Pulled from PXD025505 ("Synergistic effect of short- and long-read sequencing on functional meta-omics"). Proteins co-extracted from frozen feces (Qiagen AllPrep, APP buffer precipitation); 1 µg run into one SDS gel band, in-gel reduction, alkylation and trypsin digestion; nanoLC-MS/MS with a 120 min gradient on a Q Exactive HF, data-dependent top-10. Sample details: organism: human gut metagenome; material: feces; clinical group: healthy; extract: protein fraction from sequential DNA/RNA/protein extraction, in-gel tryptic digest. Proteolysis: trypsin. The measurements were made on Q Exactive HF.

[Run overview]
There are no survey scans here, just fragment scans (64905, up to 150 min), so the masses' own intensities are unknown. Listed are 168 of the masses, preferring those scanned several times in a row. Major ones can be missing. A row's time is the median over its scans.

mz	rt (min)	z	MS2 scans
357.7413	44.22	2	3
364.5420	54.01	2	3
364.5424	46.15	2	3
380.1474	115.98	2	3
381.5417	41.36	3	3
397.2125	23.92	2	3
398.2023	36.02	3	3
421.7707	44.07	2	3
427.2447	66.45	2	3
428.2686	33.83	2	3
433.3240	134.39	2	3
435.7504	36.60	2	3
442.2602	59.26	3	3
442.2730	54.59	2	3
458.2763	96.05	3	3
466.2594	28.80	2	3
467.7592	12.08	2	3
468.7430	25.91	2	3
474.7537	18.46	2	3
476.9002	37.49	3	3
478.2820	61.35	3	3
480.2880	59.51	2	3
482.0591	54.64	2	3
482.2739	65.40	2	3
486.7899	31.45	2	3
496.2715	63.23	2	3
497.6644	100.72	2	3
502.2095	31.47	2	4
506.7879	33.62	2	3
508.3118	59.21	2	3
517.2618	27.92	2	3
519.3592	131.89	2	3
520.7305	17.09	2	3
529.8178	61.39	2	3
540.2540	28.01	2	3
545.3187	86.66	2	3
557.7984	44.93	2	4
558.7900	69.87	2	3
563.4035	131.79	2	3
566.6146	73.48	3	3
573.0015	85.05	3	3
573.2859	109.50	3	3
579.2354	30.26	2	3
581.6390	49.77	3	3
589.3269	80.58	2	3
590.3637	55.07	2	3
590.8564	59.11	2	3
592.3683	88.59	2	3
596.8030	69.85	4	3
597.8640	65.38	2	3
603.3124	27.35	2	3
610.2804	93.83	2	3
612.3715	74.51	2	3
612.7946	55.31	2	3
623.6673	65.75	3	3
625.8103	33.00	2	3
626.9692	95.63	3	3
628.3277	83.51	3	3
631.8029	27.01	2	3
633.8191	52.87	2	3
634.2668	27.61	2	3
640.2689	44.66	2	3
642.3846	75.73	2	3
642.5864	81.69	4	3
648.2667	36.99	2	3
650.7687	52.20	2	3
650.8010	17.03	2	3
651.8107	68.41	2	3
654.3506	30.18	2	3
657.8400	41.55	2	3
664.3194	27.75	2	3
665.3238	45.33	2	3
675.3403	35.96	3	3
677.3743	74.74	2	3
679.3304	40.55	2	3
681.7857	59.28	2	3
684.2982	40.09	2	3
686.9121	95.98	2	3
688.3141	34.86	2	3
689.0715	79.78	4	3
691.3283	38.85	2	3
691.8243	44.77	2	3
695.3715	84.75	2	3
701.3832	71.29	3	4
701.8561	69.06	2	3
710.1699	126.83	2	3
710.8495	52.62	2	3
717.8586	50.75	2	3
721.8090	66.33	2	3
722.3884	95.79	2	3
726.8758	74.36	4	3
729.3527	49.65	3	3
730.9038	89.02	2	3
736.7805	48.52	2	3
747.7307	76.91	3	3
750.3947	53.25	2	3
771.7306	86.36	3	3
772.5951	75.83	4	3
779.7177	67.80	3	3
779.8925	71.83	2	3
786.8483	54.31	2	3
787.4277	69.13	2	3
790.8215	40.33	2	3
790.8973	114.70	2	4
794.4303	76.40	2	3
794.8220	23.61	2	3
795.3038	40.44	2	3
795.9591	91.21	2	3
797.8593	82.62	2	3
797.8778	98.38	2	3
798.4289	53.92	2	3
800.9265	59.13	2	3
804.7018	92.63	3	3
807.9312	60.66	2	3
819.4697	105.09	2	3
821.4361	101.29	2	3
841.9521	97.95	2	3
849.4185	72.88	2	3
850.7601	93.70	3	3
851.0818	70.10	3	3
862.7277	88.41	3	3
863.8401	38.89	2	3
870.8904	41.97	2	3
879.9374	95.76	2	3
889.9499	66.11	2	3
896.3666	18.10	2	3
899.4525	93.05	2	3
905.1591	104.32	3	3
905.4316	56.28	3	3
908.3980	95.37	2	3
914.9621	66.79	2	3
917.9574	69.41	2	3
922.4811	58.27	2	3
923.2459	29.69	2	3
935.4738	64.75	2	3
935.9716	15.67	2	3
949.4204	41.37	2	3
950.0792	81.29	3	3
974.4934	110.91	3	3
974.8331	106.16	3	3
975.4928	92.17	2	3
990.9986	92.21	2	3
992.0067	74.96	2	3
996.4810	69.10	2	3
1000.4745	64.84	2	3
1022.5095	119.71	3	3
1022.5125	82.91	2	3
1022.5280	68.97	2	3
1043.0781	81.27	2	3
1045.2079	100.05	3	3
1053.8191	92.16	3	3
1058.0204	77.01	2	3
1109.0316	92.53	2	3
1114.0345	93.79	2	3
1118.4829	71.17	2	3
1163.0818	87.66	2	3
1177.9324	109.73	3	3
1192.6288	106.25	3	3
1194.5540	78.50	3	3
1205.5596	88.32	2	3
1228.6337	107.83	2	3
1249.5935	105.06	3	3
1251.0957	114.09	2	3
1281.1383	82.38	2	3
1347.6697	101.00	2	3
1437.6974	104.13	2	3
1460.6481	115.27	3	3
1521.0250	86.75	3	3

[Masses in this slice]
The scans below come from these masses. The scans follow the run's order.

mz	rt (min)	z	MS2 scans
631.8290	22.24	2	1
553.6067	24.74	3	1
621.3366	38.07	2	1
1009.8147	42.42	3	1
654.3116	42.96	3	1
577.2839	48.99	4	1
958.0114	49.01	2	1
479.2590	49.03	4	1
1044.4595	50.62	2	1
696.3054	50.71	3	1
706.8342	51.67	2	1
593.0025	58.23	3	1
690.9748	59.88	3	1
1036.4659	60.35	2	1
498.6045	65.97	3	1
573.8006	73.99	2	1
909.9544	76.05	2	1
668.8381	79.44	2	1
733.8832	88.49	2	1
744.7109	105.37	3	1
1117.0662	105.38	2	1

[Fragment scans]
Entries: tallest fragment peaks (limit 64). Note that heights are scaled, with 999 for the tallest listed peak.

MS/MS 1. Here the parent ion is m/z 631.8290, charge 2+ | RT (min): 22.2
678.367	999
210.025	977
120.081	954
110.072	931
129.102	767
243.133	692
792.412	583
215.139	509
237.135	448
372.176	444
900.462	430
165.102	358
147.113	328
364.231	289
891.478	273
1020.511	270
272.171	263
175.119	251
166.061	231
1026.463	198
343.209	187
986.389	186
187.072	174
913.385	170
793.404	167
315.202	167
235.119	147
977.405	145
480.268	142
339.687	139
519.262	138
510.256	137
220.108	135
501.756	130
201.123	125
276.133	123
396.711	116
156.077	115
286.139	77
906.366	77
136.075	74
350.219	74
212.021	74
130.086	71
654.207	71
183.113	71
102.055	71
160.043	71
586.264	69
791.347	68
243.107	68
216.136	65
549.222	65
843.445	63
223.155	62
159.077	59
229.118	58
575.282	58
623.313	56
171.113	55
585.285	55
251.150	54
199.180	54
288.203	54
Proposed peptide: LEEVNPTHAPR
Confidence: 99%
Labelled peaks:
102.055 imm(E)
110.072 imm(H)
175.119 y1
201.123 internal EV-CO
215.139 a2
229.118 internal EV
243.133 b2
272.171 y2
339.687 y6++
343.209 y3
372.176 b3
396.711 y7++
480.268 y4
501.756 y9-H2O++
575.282 y10++
585.285 b5
623.313 p-NH3++
678.367 y6
792.412 y7
891.478 y8
1020.511 y9

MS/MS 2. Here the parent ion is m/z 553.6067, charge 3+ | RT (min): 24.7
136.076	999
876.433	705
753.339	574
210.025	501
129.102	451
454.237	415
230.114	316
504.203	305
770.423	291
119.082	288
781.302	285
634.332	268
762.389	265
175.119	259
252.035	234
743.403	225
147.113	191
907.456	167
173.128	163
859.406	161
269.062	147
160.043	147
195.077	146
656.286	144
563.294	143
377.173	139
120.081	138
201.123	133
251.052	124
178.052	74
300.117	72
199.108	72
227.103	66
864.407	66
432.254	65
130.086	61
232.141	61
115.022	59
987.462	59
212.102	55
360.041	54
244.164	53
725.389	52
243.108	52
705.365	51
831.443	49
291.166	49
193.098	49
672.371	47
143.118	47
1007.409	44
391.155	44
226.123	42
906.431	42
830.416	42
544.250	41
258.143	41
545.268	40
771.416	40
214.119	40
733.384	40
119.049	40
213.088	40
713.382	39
Proposed peptide: KATATVNGYPSDYGSK
Confidence: 90%
Labelled peaks:
129.102 y1-H2O
130.086 y1-NH3
136.076 imm(Y)
147.113 y1
291.166 y3
300.117 internal PSD
377.173 y7++
656.286 y6
725.389 b8-H2O
743.403 b8
753.339 y7

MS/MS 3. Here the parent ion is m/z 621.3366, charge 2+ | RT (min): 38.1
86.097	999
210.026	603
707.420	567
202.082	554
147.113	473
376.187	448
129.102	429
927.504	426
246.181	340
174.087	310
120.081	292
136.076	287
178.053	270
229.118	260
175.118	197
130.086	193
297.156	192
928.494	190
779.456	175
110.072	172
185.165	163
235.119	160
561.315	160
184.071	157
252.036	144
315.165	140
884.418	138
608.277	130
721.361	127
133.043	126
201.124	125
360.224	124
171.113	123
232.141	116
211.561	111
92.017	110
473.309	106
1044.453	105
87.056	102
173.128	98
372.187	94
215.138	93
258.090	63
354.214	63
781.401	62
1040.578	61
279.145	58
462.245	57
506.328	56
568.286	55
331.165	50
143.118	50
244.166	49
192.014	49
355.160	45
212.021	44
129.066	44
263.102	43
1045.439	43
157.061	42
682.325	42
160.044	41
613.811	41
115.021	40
Proposed peptide: NSIGYPHLNVK
Confidence: 99%
Labelled peaks:
86.097 imm(L/I)
87.056 a1
110.072 imm(H)
129.102 y1-H2O
130.086 y1-NH3
136.076 imm(Y)
143.118 internal IG-CO
147.113 y1
171.113 internal IG
173.128 internal SI-CO
174.087 a2
184.071 b2-H2O
201.124 internal SI
202.082 b2
235.119 internal PH
246.181 y2
297.156 b3-H2O
315.165 b3
354.214 y6++
355.160 b4-NH3
360.224 y3
372.187 b4
462.245 internal PHLN
473.309 y4
561.315 internal PHLNV
707.420 y6
927.504 y8

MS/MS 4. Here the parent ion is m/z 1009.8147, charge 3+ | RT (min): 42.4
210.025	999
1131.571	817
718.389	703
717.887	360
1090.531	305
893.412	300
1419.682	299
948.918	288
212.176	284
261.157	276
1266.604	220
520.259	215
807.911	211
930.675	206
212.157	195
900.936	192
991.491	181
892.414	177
Proposed peptide: VVVC(+57.02)QEHSC(+57.02)KPGQVC(+57.02)QPSGGILSC(+57.02)VNK
Confidence: 60%
Not ruled out: anything else 40%
Labelled peaks:
261.157 y2
520.259 y4
892.414 y17-NH3++
900.936 y17++
948.918 b16++
1131.571 y11
1419.682 y13

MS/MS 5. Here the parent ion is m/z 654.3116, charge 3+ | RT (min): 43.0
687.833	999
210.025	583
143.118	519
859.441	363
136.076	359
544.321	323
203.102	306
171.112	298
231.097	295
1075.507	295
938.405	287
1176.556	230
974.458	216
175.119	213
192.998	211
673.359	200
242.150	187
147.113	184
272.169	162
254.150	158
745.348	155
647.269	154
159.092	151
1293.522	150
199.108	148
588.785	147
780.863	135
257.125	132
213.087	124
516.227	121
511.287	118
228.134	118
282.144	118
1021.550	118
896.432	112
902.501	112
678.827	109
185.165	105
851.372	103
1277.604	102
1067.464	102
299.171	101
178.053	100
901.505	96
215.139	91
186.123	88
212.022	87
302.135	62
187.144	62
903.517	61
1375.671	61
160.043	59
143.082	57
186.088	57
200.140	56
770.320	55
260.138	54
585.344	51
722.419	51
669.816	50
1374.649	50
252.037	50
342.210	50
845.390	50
Proposed peptide: GLTEADPTTTDWEGSKPR
Confidence: 99%
Labelled peaks:
143.118 a2
159.092 imm(W)
171.112 b2
175.119 y1
187.144 internal LT-CO
199.108 internal PT
203.102 internal TT
213.087 internal DP
215.139 internal LT
231.097 internal TE
254.150 b3-H2O
272.169 y2
302.135 internal TEA
516.227 internal PTTTD
544.321 y5
588.785 y10++
673.359 y6
678.827 y12-H2O++
687.833 y12++
745.348 y13++
780.863 y14++
845.390 b16++
859.441 y7
974.458 y8
1075.507 y9
1176.556 y10
1277.604 y11
1374.649 y12

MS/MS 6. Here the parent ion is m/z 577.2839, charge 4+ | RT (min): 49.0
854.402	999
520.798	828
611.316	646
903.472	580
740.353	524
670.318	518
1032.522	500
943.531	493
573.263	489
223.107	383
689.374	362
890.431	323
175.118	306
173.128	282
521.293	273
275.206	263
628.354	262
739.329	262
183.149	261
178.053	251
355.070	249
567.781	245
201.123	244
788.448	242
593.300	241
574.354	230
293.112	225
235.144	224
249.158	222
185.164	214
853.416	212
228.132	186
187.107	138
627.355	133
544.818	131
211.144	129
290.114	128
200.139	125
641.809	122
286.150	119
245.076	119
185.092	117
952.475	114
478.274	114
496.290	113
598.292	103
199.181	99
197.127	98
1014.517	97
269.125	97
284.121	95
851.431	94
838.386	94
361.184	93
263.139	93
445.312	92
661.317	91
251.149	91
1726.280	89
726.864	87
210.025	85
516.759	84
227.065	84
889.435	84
Proposed peptide: ERPIDENLGSYEDVDEAVKK
Confidence: 99%
Labelled peaks:
183.149 internal PI-CO
200.139 internal NL-CO
211.144 internal PI
227.065 internal DE-H2O
228.132 internal NL
245.076 internal DE
269.125 b2-NH3
275.206 y2
286.150 b2
293.112 internal YE
445.312 y4
478.274 b4-H2O
496.290 b4
516.759 y9++
574.354 y5
593.300 b5-H2O
598.292 y10++
611.316 b5
641.809 y11++
661.317 y12-H2O++
670.318 y12++
689.374 y6
726.864 y13++
740.353 b6
788.448 y7
854.402 b7
903.472 y8
1014.517 y9-H2O
1032.522 y9

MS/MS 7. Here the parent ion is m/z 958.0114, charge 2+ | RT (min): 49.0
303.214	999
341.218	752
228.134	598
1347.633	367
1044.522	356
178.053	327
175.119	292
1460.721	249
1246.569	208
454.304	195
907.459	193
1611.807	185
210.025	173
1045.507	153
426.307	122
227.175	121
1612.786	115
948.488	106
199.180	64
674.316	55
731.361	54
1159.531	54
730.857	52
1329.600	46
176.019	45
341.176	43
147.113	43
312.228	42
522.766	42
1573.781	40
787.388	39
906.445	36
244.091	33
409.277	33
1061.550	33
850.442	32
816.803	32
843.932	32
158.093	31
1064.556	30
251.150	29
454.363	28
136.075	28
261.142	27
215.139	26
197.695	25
Proposed peptide: LNLIITSDHGMTTVDKR isolated at M+1
Confidence: 99%
Labelled peaks:
158.093 y1-NH3
175.119 y1
199.180 internal LI-CO
215.139 internal IT
227.175 internal LI
228.134 b2
303.214 y2
341.218 b3
426.307 a4
454.304 b4
522.766 y9++
674.316 y12++
730.857 y13++
731.361 y13++ isotope
787.388 y14++
843.932 y15++
850.442 y7
907.459 y8
948.488 p-H2O++
1044.522 y9
1064.556 b10
1159.531 y10
1246.569 y11
1329.600 y12-H2O
1347.633 y12
1460.721 y13
1573.781 y14
1611.807 b15

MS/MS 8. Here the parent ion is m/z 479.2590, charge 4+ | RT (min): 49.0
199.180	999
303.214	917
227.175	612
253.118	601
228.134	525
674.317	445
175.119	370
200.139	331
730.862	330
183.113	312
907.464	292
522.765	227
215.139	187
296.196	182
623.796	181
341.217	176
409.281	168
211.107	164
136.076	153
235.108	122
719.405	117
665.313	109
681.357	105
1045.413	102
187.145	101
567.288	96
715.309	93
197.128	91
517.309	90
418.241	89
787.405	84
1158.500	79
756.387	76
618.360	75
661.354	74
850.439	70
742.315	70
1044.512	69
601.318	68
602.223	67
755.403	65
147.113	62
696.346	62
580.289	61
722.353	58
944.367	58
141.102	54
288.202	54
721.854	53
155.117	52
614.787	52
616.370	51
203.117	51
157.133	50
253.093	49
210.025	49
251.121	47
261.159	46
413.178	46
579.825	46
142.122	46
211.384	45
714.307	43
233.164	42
Proposed peptide: LNLIITSDHGMTTVDKR
Confidence: 99%
Labelled peaks:
175.119 y1
187.145 internal IT-CO
197.128 internal IT-H2O
199.180 internal LI-CO
200.139 a2
211.107 b2-NH3
215.139 internal IT
227.175 internal LI
228.134 b2
253.093 internal DH
303.214 y2
341.217 b3
418.241 y3
517.309 y4
522.765 y9++
614.787 y11-H2O++
618.360 y5
623.796 y11++
665.313 y12-H2O++
674.317 y12++
719.405 y6
721.854 y13-H2O++
722.353 y13-NH3++
730.862 y13++
787.405 y14++
850.439 y7
907.464 y8
1044.512 y9

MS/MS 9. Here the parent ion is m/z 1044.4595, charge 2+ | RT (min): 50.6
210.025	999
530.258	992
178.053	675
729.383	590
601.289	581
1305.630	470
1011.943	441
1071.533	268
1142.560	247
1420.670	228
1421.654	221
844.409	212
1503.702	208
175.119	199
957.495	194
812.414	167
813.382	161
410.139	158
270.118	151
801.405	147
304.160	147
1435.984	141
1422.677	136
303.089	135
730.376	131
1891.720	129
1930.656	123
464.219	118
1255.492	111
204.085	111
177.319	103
Proposed peptide: GDAEFM(+15.99)DYANIDKAPEER isolated at M+1
Confidence: 99%
Labelled peaks:
175.119 y1
304.160 y2
530.258 y4
601.289 y5
729.383 y6
844.409 y7
957.495 y8
1011.943 p-CH4SO++
1071.533 y9
1142.560 y10
1305.630 y11
1420.670 y12
1503.702 y13-CH4SO

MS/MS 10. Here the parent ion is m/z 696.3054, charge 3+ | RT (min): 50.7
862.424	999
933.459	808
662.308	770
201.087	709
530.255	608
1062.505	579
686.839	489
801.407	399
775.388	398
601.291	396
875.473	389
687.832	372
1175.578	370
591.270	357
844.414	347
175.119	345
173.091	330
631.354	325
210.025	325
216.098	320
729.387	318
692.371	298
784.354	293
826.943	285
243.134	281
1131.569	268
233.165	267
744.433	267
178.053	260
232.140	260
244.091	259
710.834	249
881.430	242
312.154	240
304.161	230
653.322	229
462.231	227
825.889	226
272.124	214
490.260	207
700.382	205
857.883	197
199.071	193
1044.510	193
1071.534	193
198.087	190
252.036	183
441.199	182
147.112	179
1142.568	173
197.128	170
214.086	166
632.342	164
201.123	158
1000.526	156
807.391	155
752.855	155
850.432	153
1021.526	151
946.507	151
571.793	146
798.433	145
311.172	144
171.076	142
Proposed peptide: GDAEFM(+15.99)DYANIDKAPEER
Confidence: 99%
Labelled peaks:
175.119 y1
216.098 a3
244.091 b3
304.161 y2
530.255 y4
571.793 y10++
601.291 y5
653.322 y11++
710.834 y12++
729.387 y6
784.354 y13++
825.889 y14-CH4SO++
844.414 y7
857.883 y14++
1071.534 y9
1142.568 y10
Probable second peptide in the scan: QSLEASLAETEGR, 2+, precursor 695.84. Ions: y2 232.140, y4 462.231, y5 591.270, y6 662.308, y7 775.388, y8 862.424, y9 933.459, y10 1062.505, y11 1175.578

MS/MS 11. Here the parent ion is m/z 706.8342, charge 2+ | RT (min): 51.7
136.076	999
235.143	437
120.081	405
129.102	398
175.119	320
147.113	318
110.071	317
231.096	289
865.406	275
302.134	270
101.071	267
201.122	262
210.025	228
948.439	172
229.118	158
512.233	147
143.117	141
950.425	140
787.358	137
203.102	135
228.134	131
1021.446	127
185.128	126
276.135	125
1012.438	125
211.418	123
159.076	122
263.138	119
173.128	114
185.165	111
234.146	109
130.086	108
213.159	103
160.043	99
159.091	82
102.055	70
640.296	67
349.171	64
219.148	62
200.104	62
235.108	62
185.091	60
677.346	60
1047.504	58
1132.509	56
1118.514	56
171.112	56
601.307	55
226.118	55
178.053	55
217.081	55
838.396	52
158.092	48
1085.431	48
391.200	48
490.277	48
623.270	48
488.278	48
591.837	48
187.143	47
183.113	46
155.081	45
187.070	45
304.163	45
Proposed peptide: YVQAYFQYDSK isolated at M+1
Confidence: 99%
Labelled peaks:
101.071 imm(Q)
120.081 imm(F)
129.102 y1-H2O
130.086 y1-NH3
136.076 imm(Y)
147.113 y1
234.146 y2
235.143 a2
263.138 b2
349.171 y3
391.200 b3
512.233 y4
623.270 y5-NH3
640.296 y5
787.358 y6
950.425 y7
1021.446 y8
1132.509 y9-NH3

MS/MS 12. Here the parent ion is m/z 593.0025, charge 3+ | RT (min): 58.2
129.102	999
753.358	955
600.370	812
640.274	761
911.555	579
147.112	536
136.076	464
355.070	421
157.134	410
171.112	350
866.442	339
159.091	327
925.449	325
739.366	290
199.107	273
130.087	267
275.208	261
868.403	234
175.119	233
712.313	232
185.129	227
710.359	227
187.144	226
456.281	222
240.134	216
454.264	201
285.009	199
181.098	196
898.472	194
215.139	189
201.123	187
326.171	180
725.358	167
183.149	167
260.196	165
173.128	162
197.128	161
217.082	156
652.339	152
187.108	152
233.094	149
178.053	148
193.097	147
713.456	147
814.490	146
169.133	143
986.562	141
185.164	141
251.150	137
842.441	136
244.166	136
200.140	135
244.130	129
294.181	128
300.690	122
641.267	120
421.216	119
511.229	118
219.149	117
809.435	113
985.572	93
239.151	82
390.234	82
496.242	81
Proposed peptide: MLHEEIIPTLPLDKK
Confidence: 99%
Labelled peaks:
129.102 y1-H2O
130.087 y1-NH3
147.112 y1
187.108 y3-NH3++
275.208 y2
300.690 y5++
326.171 internal PLD
390.234 y3
454.264 internal PLDK
456.281 y8++
511.229 b4
600.370 y5
640.274 b5
713.456 y6
725.358 a6
753.358 b6
866.442 b7
911.555 y8

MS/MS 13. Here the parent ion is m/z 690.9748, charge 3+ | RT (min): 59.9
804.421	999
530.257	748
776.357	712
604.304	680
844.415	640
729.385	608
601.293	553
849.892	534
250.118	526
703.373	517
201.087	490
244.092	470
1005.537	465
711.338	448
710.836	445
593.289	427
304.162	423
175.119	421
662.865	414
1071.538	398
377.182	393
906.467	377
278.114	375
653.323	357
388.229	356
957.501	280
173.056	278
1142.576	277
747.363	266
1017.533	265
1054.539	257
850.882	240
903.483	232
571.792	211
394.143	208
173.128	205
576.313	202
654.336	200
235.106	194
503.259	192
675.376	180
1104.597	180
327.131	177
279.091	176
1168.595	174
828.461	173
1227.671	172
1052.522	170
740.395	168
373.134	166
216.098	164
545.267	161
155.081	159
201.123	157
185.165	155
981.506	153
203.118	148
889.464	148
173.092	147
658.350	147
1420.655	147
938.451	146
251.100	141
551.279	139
Against scan 10, the neutral mass is about 15.99 Da lighter. Shared peaks include scan 10's y5, y6, y7, y9, y10, y10++, y11++ and y12++. Moved by the same mass, divided by the ion's charge: that scan's y13++ to 776.357, y14++ to 849.892.
Proposed peptide: GDAEFMDYANIDKAPEER
Confidence: 99%
Labelled peaks:
173.056 b2
175.119 y1
216.098 a3
244.092 b3
304.162 y2
373.134 b4
394.143 internal FMD
530.257 y4
571.792 y10++
601.293 y5
653.323 y11++
710.836 y12++
711.338 y12++ isotope
729.385 y6
776.357 y13++
844.415 y7
849.892 y14++
957.501 y8
1071.538 y9
1142.576 y10
1420.655 y12

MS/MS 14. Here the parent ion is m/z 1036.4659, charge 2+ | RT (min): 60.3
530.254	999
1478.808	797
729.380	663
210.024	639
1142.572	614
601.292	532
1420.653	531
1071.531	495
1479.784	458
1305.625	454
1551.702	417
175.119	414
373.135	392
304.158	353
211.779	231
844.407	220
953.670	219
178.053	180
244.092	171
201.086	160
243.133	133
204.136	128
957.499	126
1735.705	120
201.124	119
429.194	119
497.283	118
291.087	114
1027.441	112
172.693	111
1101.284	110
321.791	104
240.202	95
Proposed peptide: GDAEFMDYANIDKAPEER isolated at M+1
Confidence: 99%
Labelled peaks:
175.119 y1
201.086 internal AE
244.092 b3
304.158 y2
373.135 b4
530.254 y4
601.292 y5
729.380 y6
844.407 y7
957.499 y8
1027.441 p-NH3++
1071.531 y9
1142.572 y10
1305.625 y11
1420.653 y12
1551.702 y13

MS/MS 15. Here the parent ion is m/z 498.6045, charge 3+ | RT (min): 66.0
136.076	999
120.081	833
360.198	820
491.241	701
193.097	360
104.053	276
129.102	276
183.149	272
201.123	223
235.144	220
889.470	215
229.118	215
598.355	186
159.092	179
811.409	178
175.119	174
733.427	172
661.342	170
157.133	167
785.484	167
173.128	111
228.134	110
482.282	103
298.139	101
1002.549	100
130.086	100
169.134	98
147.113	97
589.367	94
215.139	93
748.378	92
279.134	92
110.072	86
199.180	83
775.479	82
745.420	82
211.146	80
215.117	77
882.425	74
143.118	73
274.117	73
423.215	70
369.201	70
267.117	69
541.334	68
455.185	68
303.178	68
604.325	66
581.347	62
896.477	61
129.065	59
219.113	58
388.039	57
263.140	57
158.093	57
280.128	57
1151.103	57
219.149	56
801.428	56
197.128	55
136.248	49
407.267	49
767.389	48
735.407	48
Proposed peptide: KGEILGFSGLMGAGR isolated at M+1
Confidence: 99%
Labelled peaks:
104.053 imm(M)
120.081 imm(F)
129.065 internal GA
158.093 y1-NH3
175.119 y1
215.117 y2-NH3
298.139 b3-NH3
303.178 y3
360.198 y4
491.241 y5
541.334 b5
598.355 b6
604.325 y6
661.342 y7
745.420 b7
748.378 y8
889.470 b9
1002.549 b10

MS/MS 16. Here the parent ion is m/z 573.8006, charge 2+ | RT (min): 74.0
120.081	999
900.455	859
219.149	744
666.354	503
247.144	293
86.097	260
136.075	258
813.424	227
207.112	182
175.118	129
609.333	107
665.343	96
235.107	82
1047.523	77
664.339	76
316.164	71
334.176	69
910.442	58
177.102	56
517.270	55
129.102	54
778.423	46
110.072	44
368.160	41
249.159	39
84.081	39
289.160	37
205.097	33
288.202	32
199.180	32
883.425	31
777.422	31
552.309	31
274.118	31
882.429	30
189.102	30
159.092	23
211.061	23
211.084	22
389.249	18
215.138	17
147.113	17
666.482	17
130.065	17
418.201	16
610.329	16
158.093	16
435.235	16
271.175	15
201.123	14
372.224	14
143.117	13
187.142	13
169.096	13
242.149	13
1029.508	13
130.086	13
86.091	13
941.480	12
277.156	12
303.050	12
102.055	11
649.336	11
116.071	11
Proposed peptide: VFSFGGYTLR
Confidence: 99%
Labelled peaks:
86.097 imm(L/I)
120.081 imm(F)
136.075 imm(Y)
158.093 y1-NH3
175.118 y1
177.102 internal FG-CO
187.142 internal TL-CO
205.097 internal FG
207.112 internal FS-CO
215.138 internal TL
219.149 a2
235.107 internal FS
247.144 b2
271.175 y2-NH3
288.202 y2
316.164 b3-H2O
334.176 b3
372.224 y3-NH3
389.249 y3
552.309 y4
609.333 y5
666.354 y6
813.424 y7
883.425 y8-NH3
900.455 y8
1029.508 y9-H2O
1047.523 y9

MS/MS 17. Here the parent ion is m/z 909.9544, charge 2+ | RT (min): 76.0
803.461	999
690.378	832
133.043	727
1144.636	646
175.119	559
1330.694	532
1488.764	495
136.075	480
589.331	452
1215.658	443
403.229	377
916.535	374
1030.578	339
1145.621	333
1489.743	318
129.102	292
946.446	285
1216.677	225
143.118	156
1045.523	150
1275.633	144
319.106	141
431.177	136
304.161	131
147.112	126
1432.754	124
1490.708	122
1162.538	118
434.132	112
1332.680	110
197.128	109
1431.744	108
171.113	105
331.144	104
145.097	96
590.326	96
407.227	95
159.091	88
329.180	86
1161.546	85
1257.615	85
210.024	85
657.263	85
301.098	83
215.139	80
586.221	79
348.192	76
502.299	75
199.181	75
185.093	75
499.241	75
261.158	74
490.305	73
Proposed peptide: GIC(+57.02)GTDANNLLTSVVER
Confidence: 50%
Not ruled out: GLC(+57.02)GTDANNLLTSVVER 50%
These differ only by I and L, which have the same mass.
Labelled peaks (best match):
133.043 imm(C(cam))
143.118 a2
171.113 b2
175.119 y1
197.128 internal LT-H2O
215.139 internal LT
301.098 internal C(+57.02)GT-H2O
304.161 y2
319.106 internal C(+57.02)GT
331.144 b3
403.229 y3
434.132 internal C(+57.02)GTD
502.299 y4
589.331 y5
657.263 b7-H2O
690.378 y6
803.461 y7
1144.636 y10
1215.658 y11
1330.694 y12
1431.744 y13
1432.754 y13 isotope
1488.764 y14

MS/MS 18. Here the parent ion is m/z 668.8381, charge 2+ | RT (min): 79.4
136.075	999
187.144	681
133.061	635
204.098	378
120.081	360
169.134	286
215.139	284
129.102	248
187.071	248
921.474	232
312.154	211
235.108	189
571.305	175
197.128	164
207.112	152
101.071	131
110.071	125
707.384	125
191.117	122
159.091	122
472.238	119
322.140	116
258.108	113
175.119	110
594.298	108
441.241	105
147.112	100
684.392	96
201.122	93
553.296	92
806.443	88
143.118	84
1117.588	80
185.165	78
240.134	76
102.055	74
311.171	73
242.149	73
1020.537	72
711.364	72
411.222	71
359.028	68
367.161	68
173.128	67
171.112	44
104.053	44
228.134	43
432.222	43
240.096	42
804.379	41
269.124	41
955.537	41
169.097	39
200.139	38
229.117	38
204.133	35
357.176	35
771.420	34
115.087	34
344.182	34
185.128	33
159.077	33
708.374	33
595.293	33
Proposed peptide: TLEQVIQSAYAN
Confidence: 99%
Labelled peaks:
101.071 imm(Q)
102.055 imm(E)
133.061 y1
136.075 imm(Y)
159.077 internal SA
187.071 y2-NH3
187.144 a2
197.128 b2-H2O
200.139 internal QV-CO
204.098 y2
207.112 internal AY-CO
215.139 b2
228.134 internal QV
235.108 internal AY
240.096 internal EQ-H2O
242.149 internal IQ
258.108 internal EQ
322.140 internal SAY
344.182 b3
357.176 internal EQV
367.161 y3
472.238 b4
553.296 b5-H2O
571.305 b5
684.392 b6

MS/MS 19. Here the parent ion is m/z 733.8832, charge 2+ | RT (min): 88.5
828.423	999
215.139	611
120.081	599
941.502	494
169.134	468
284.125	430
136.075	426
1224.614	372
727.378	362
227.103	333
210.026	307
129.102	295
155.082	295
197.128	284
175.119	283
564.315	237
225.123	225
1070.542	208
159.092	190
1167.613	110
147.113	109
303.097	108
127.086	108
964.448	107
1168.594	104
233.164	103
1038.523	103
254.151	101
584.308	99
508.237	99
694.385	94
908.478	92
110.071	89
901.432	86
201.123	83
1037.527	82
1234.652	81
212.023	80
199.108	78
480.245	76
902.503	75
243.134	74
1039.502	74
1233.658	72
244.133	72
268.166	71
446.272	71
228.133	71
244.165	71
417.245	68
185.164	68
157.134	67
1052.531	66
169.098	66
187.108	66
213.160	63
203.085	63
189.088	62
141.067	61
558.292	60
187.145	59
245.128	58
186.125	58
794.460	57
Proposed peptide: ELGPEITYFLER
Confidence: 99%
Labelled peaks:
120.081 imm(F)
127.086 internal GP-CO
136.075 imm(Y)
155.082 internal GP
175.119 y1
199.108 internal PE-CO
215.139 a2
225.123 b2-H2O
227.103 internal PE
243.134 b2
268.166 internal LGP
284.125 internal GPE
417.245 y3
508.237 b5-H2O
564.315 y4
584.308 y9++
727.378 y5
828.423 y6
941.502 y7
1052.531 y8-H2O
1070.542 y8
1167.613 y9
1224.614 y10

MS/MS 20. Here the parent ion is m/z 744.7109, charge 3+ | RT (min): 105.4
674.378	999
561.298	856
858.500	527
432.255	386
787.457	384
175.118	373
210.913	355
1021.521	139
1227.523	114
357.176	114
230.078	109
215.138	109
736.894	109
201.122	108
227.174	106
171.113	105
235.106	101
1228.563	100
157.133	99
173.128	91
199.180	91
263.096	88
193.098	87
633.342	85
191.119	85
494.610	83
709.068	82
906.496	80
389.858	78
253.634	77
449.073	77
Proposed peptide: IGYTTYDALNDFALLESAVR
Confidence: 90%
Labelled peaks:
171.113 b2
175.118 y1
199.180 internal LL-CO
227.174 internal LL
230.078 internal ND
432.255 y4
561.298 y5
674.378 y6
787.457 y7
858.500 y8

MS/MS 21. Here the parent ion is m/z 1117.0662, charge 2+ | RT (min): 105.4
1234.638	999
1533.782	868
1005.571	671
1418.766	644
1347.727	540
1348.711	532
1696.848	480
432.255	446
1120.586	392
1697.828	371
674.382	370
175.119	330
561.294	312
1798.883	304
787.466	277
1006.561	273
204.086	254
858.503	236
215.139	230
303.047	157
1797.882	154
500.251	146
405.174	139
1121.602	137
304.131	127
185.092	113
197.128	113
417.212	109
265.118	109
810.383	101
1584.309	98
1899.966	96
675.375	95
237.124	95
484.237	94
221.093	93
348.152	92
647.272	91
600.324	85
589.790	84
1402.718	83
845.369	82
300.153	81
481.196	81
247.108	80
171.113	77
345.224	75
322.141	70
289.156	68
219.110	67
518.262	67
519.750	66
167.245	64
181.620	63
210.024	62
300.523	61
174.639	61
Proposed peptide: IGYTTYDALNDFALLESAVR isolated at M+1
Confidence: 99%
Labelled peaks:
171.113 b2
175.119 y1
219.110 internal FA
221.093 internal GY
237.124 internal YT-CO
247.108 internal YT-H2O
265.118 internal YT
300.153 internal DAL
304.131 internal GYT-H2O
322.141 internal GYT
345.224 y3
417.212 b4-H2O
432.255 y4
518.262 b5-H2O
561.294 y5
674.382 y6
787.466 y7
858.503 y8
1005.571 y9
1120.586 y10
1234.638 y11
1347.727 y12
1418.766 y13
1533.782 y14
1696.848 y15
1797.882 y16
1798.883 y16 isotope

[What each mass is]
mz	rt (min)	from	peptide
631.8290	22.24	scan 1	LEEVNPTHAPR
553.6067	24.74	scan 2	KATATVNGYPSDYGSK
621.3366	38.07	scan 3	NSIGYPHLNVK
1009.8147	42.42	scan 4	VVVC(+57.02)QEHSC(+57.02)KPGQVC(+57.02)QPSGGILSC(+57.02)VNK (uncertain)
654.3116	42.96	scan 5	GLTEADPTTTDWEGSKPR
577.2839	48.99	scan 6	ERPIDENLGSYEDVDEAVKK
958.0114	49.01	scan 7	LNLIITSDHGMTTVDKR isolated at M+1
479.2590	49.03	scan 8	LNLIITSDHGMTTVDKR
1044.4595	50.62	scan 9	GDAEFM(+15.99)DYANIDKAPEER isolated at M+1
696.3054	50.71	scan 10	GDAEFM(+15.99)DYANIDKAPEER
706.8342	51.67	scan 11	YVQAYFQYDSK isolated at M+1
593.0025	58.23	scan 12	MLHEEIIPTLPLDKK
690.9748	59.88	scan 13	GDAEFMDYANIDKAPEER
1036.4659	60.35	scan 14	GDAEFMDYANIDKAPEER isolated at M+1
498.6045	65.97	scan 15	KGEILGFSGLMGAGR isolated at M+1
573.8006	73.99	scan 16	VFSFGGYTLR
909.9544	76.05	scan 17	GIC(+57.02)GTDANNLLTSVVER (I or L uncertain)
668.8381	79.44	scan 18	TLEQVIQSAYAN
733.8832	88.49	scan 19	ELGPEITYFLER
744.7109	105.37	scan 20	IGYTTYDALNDFALLESAVR
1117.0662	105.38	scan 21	IGYTTYDALNDFALLESAVR isolated at M+1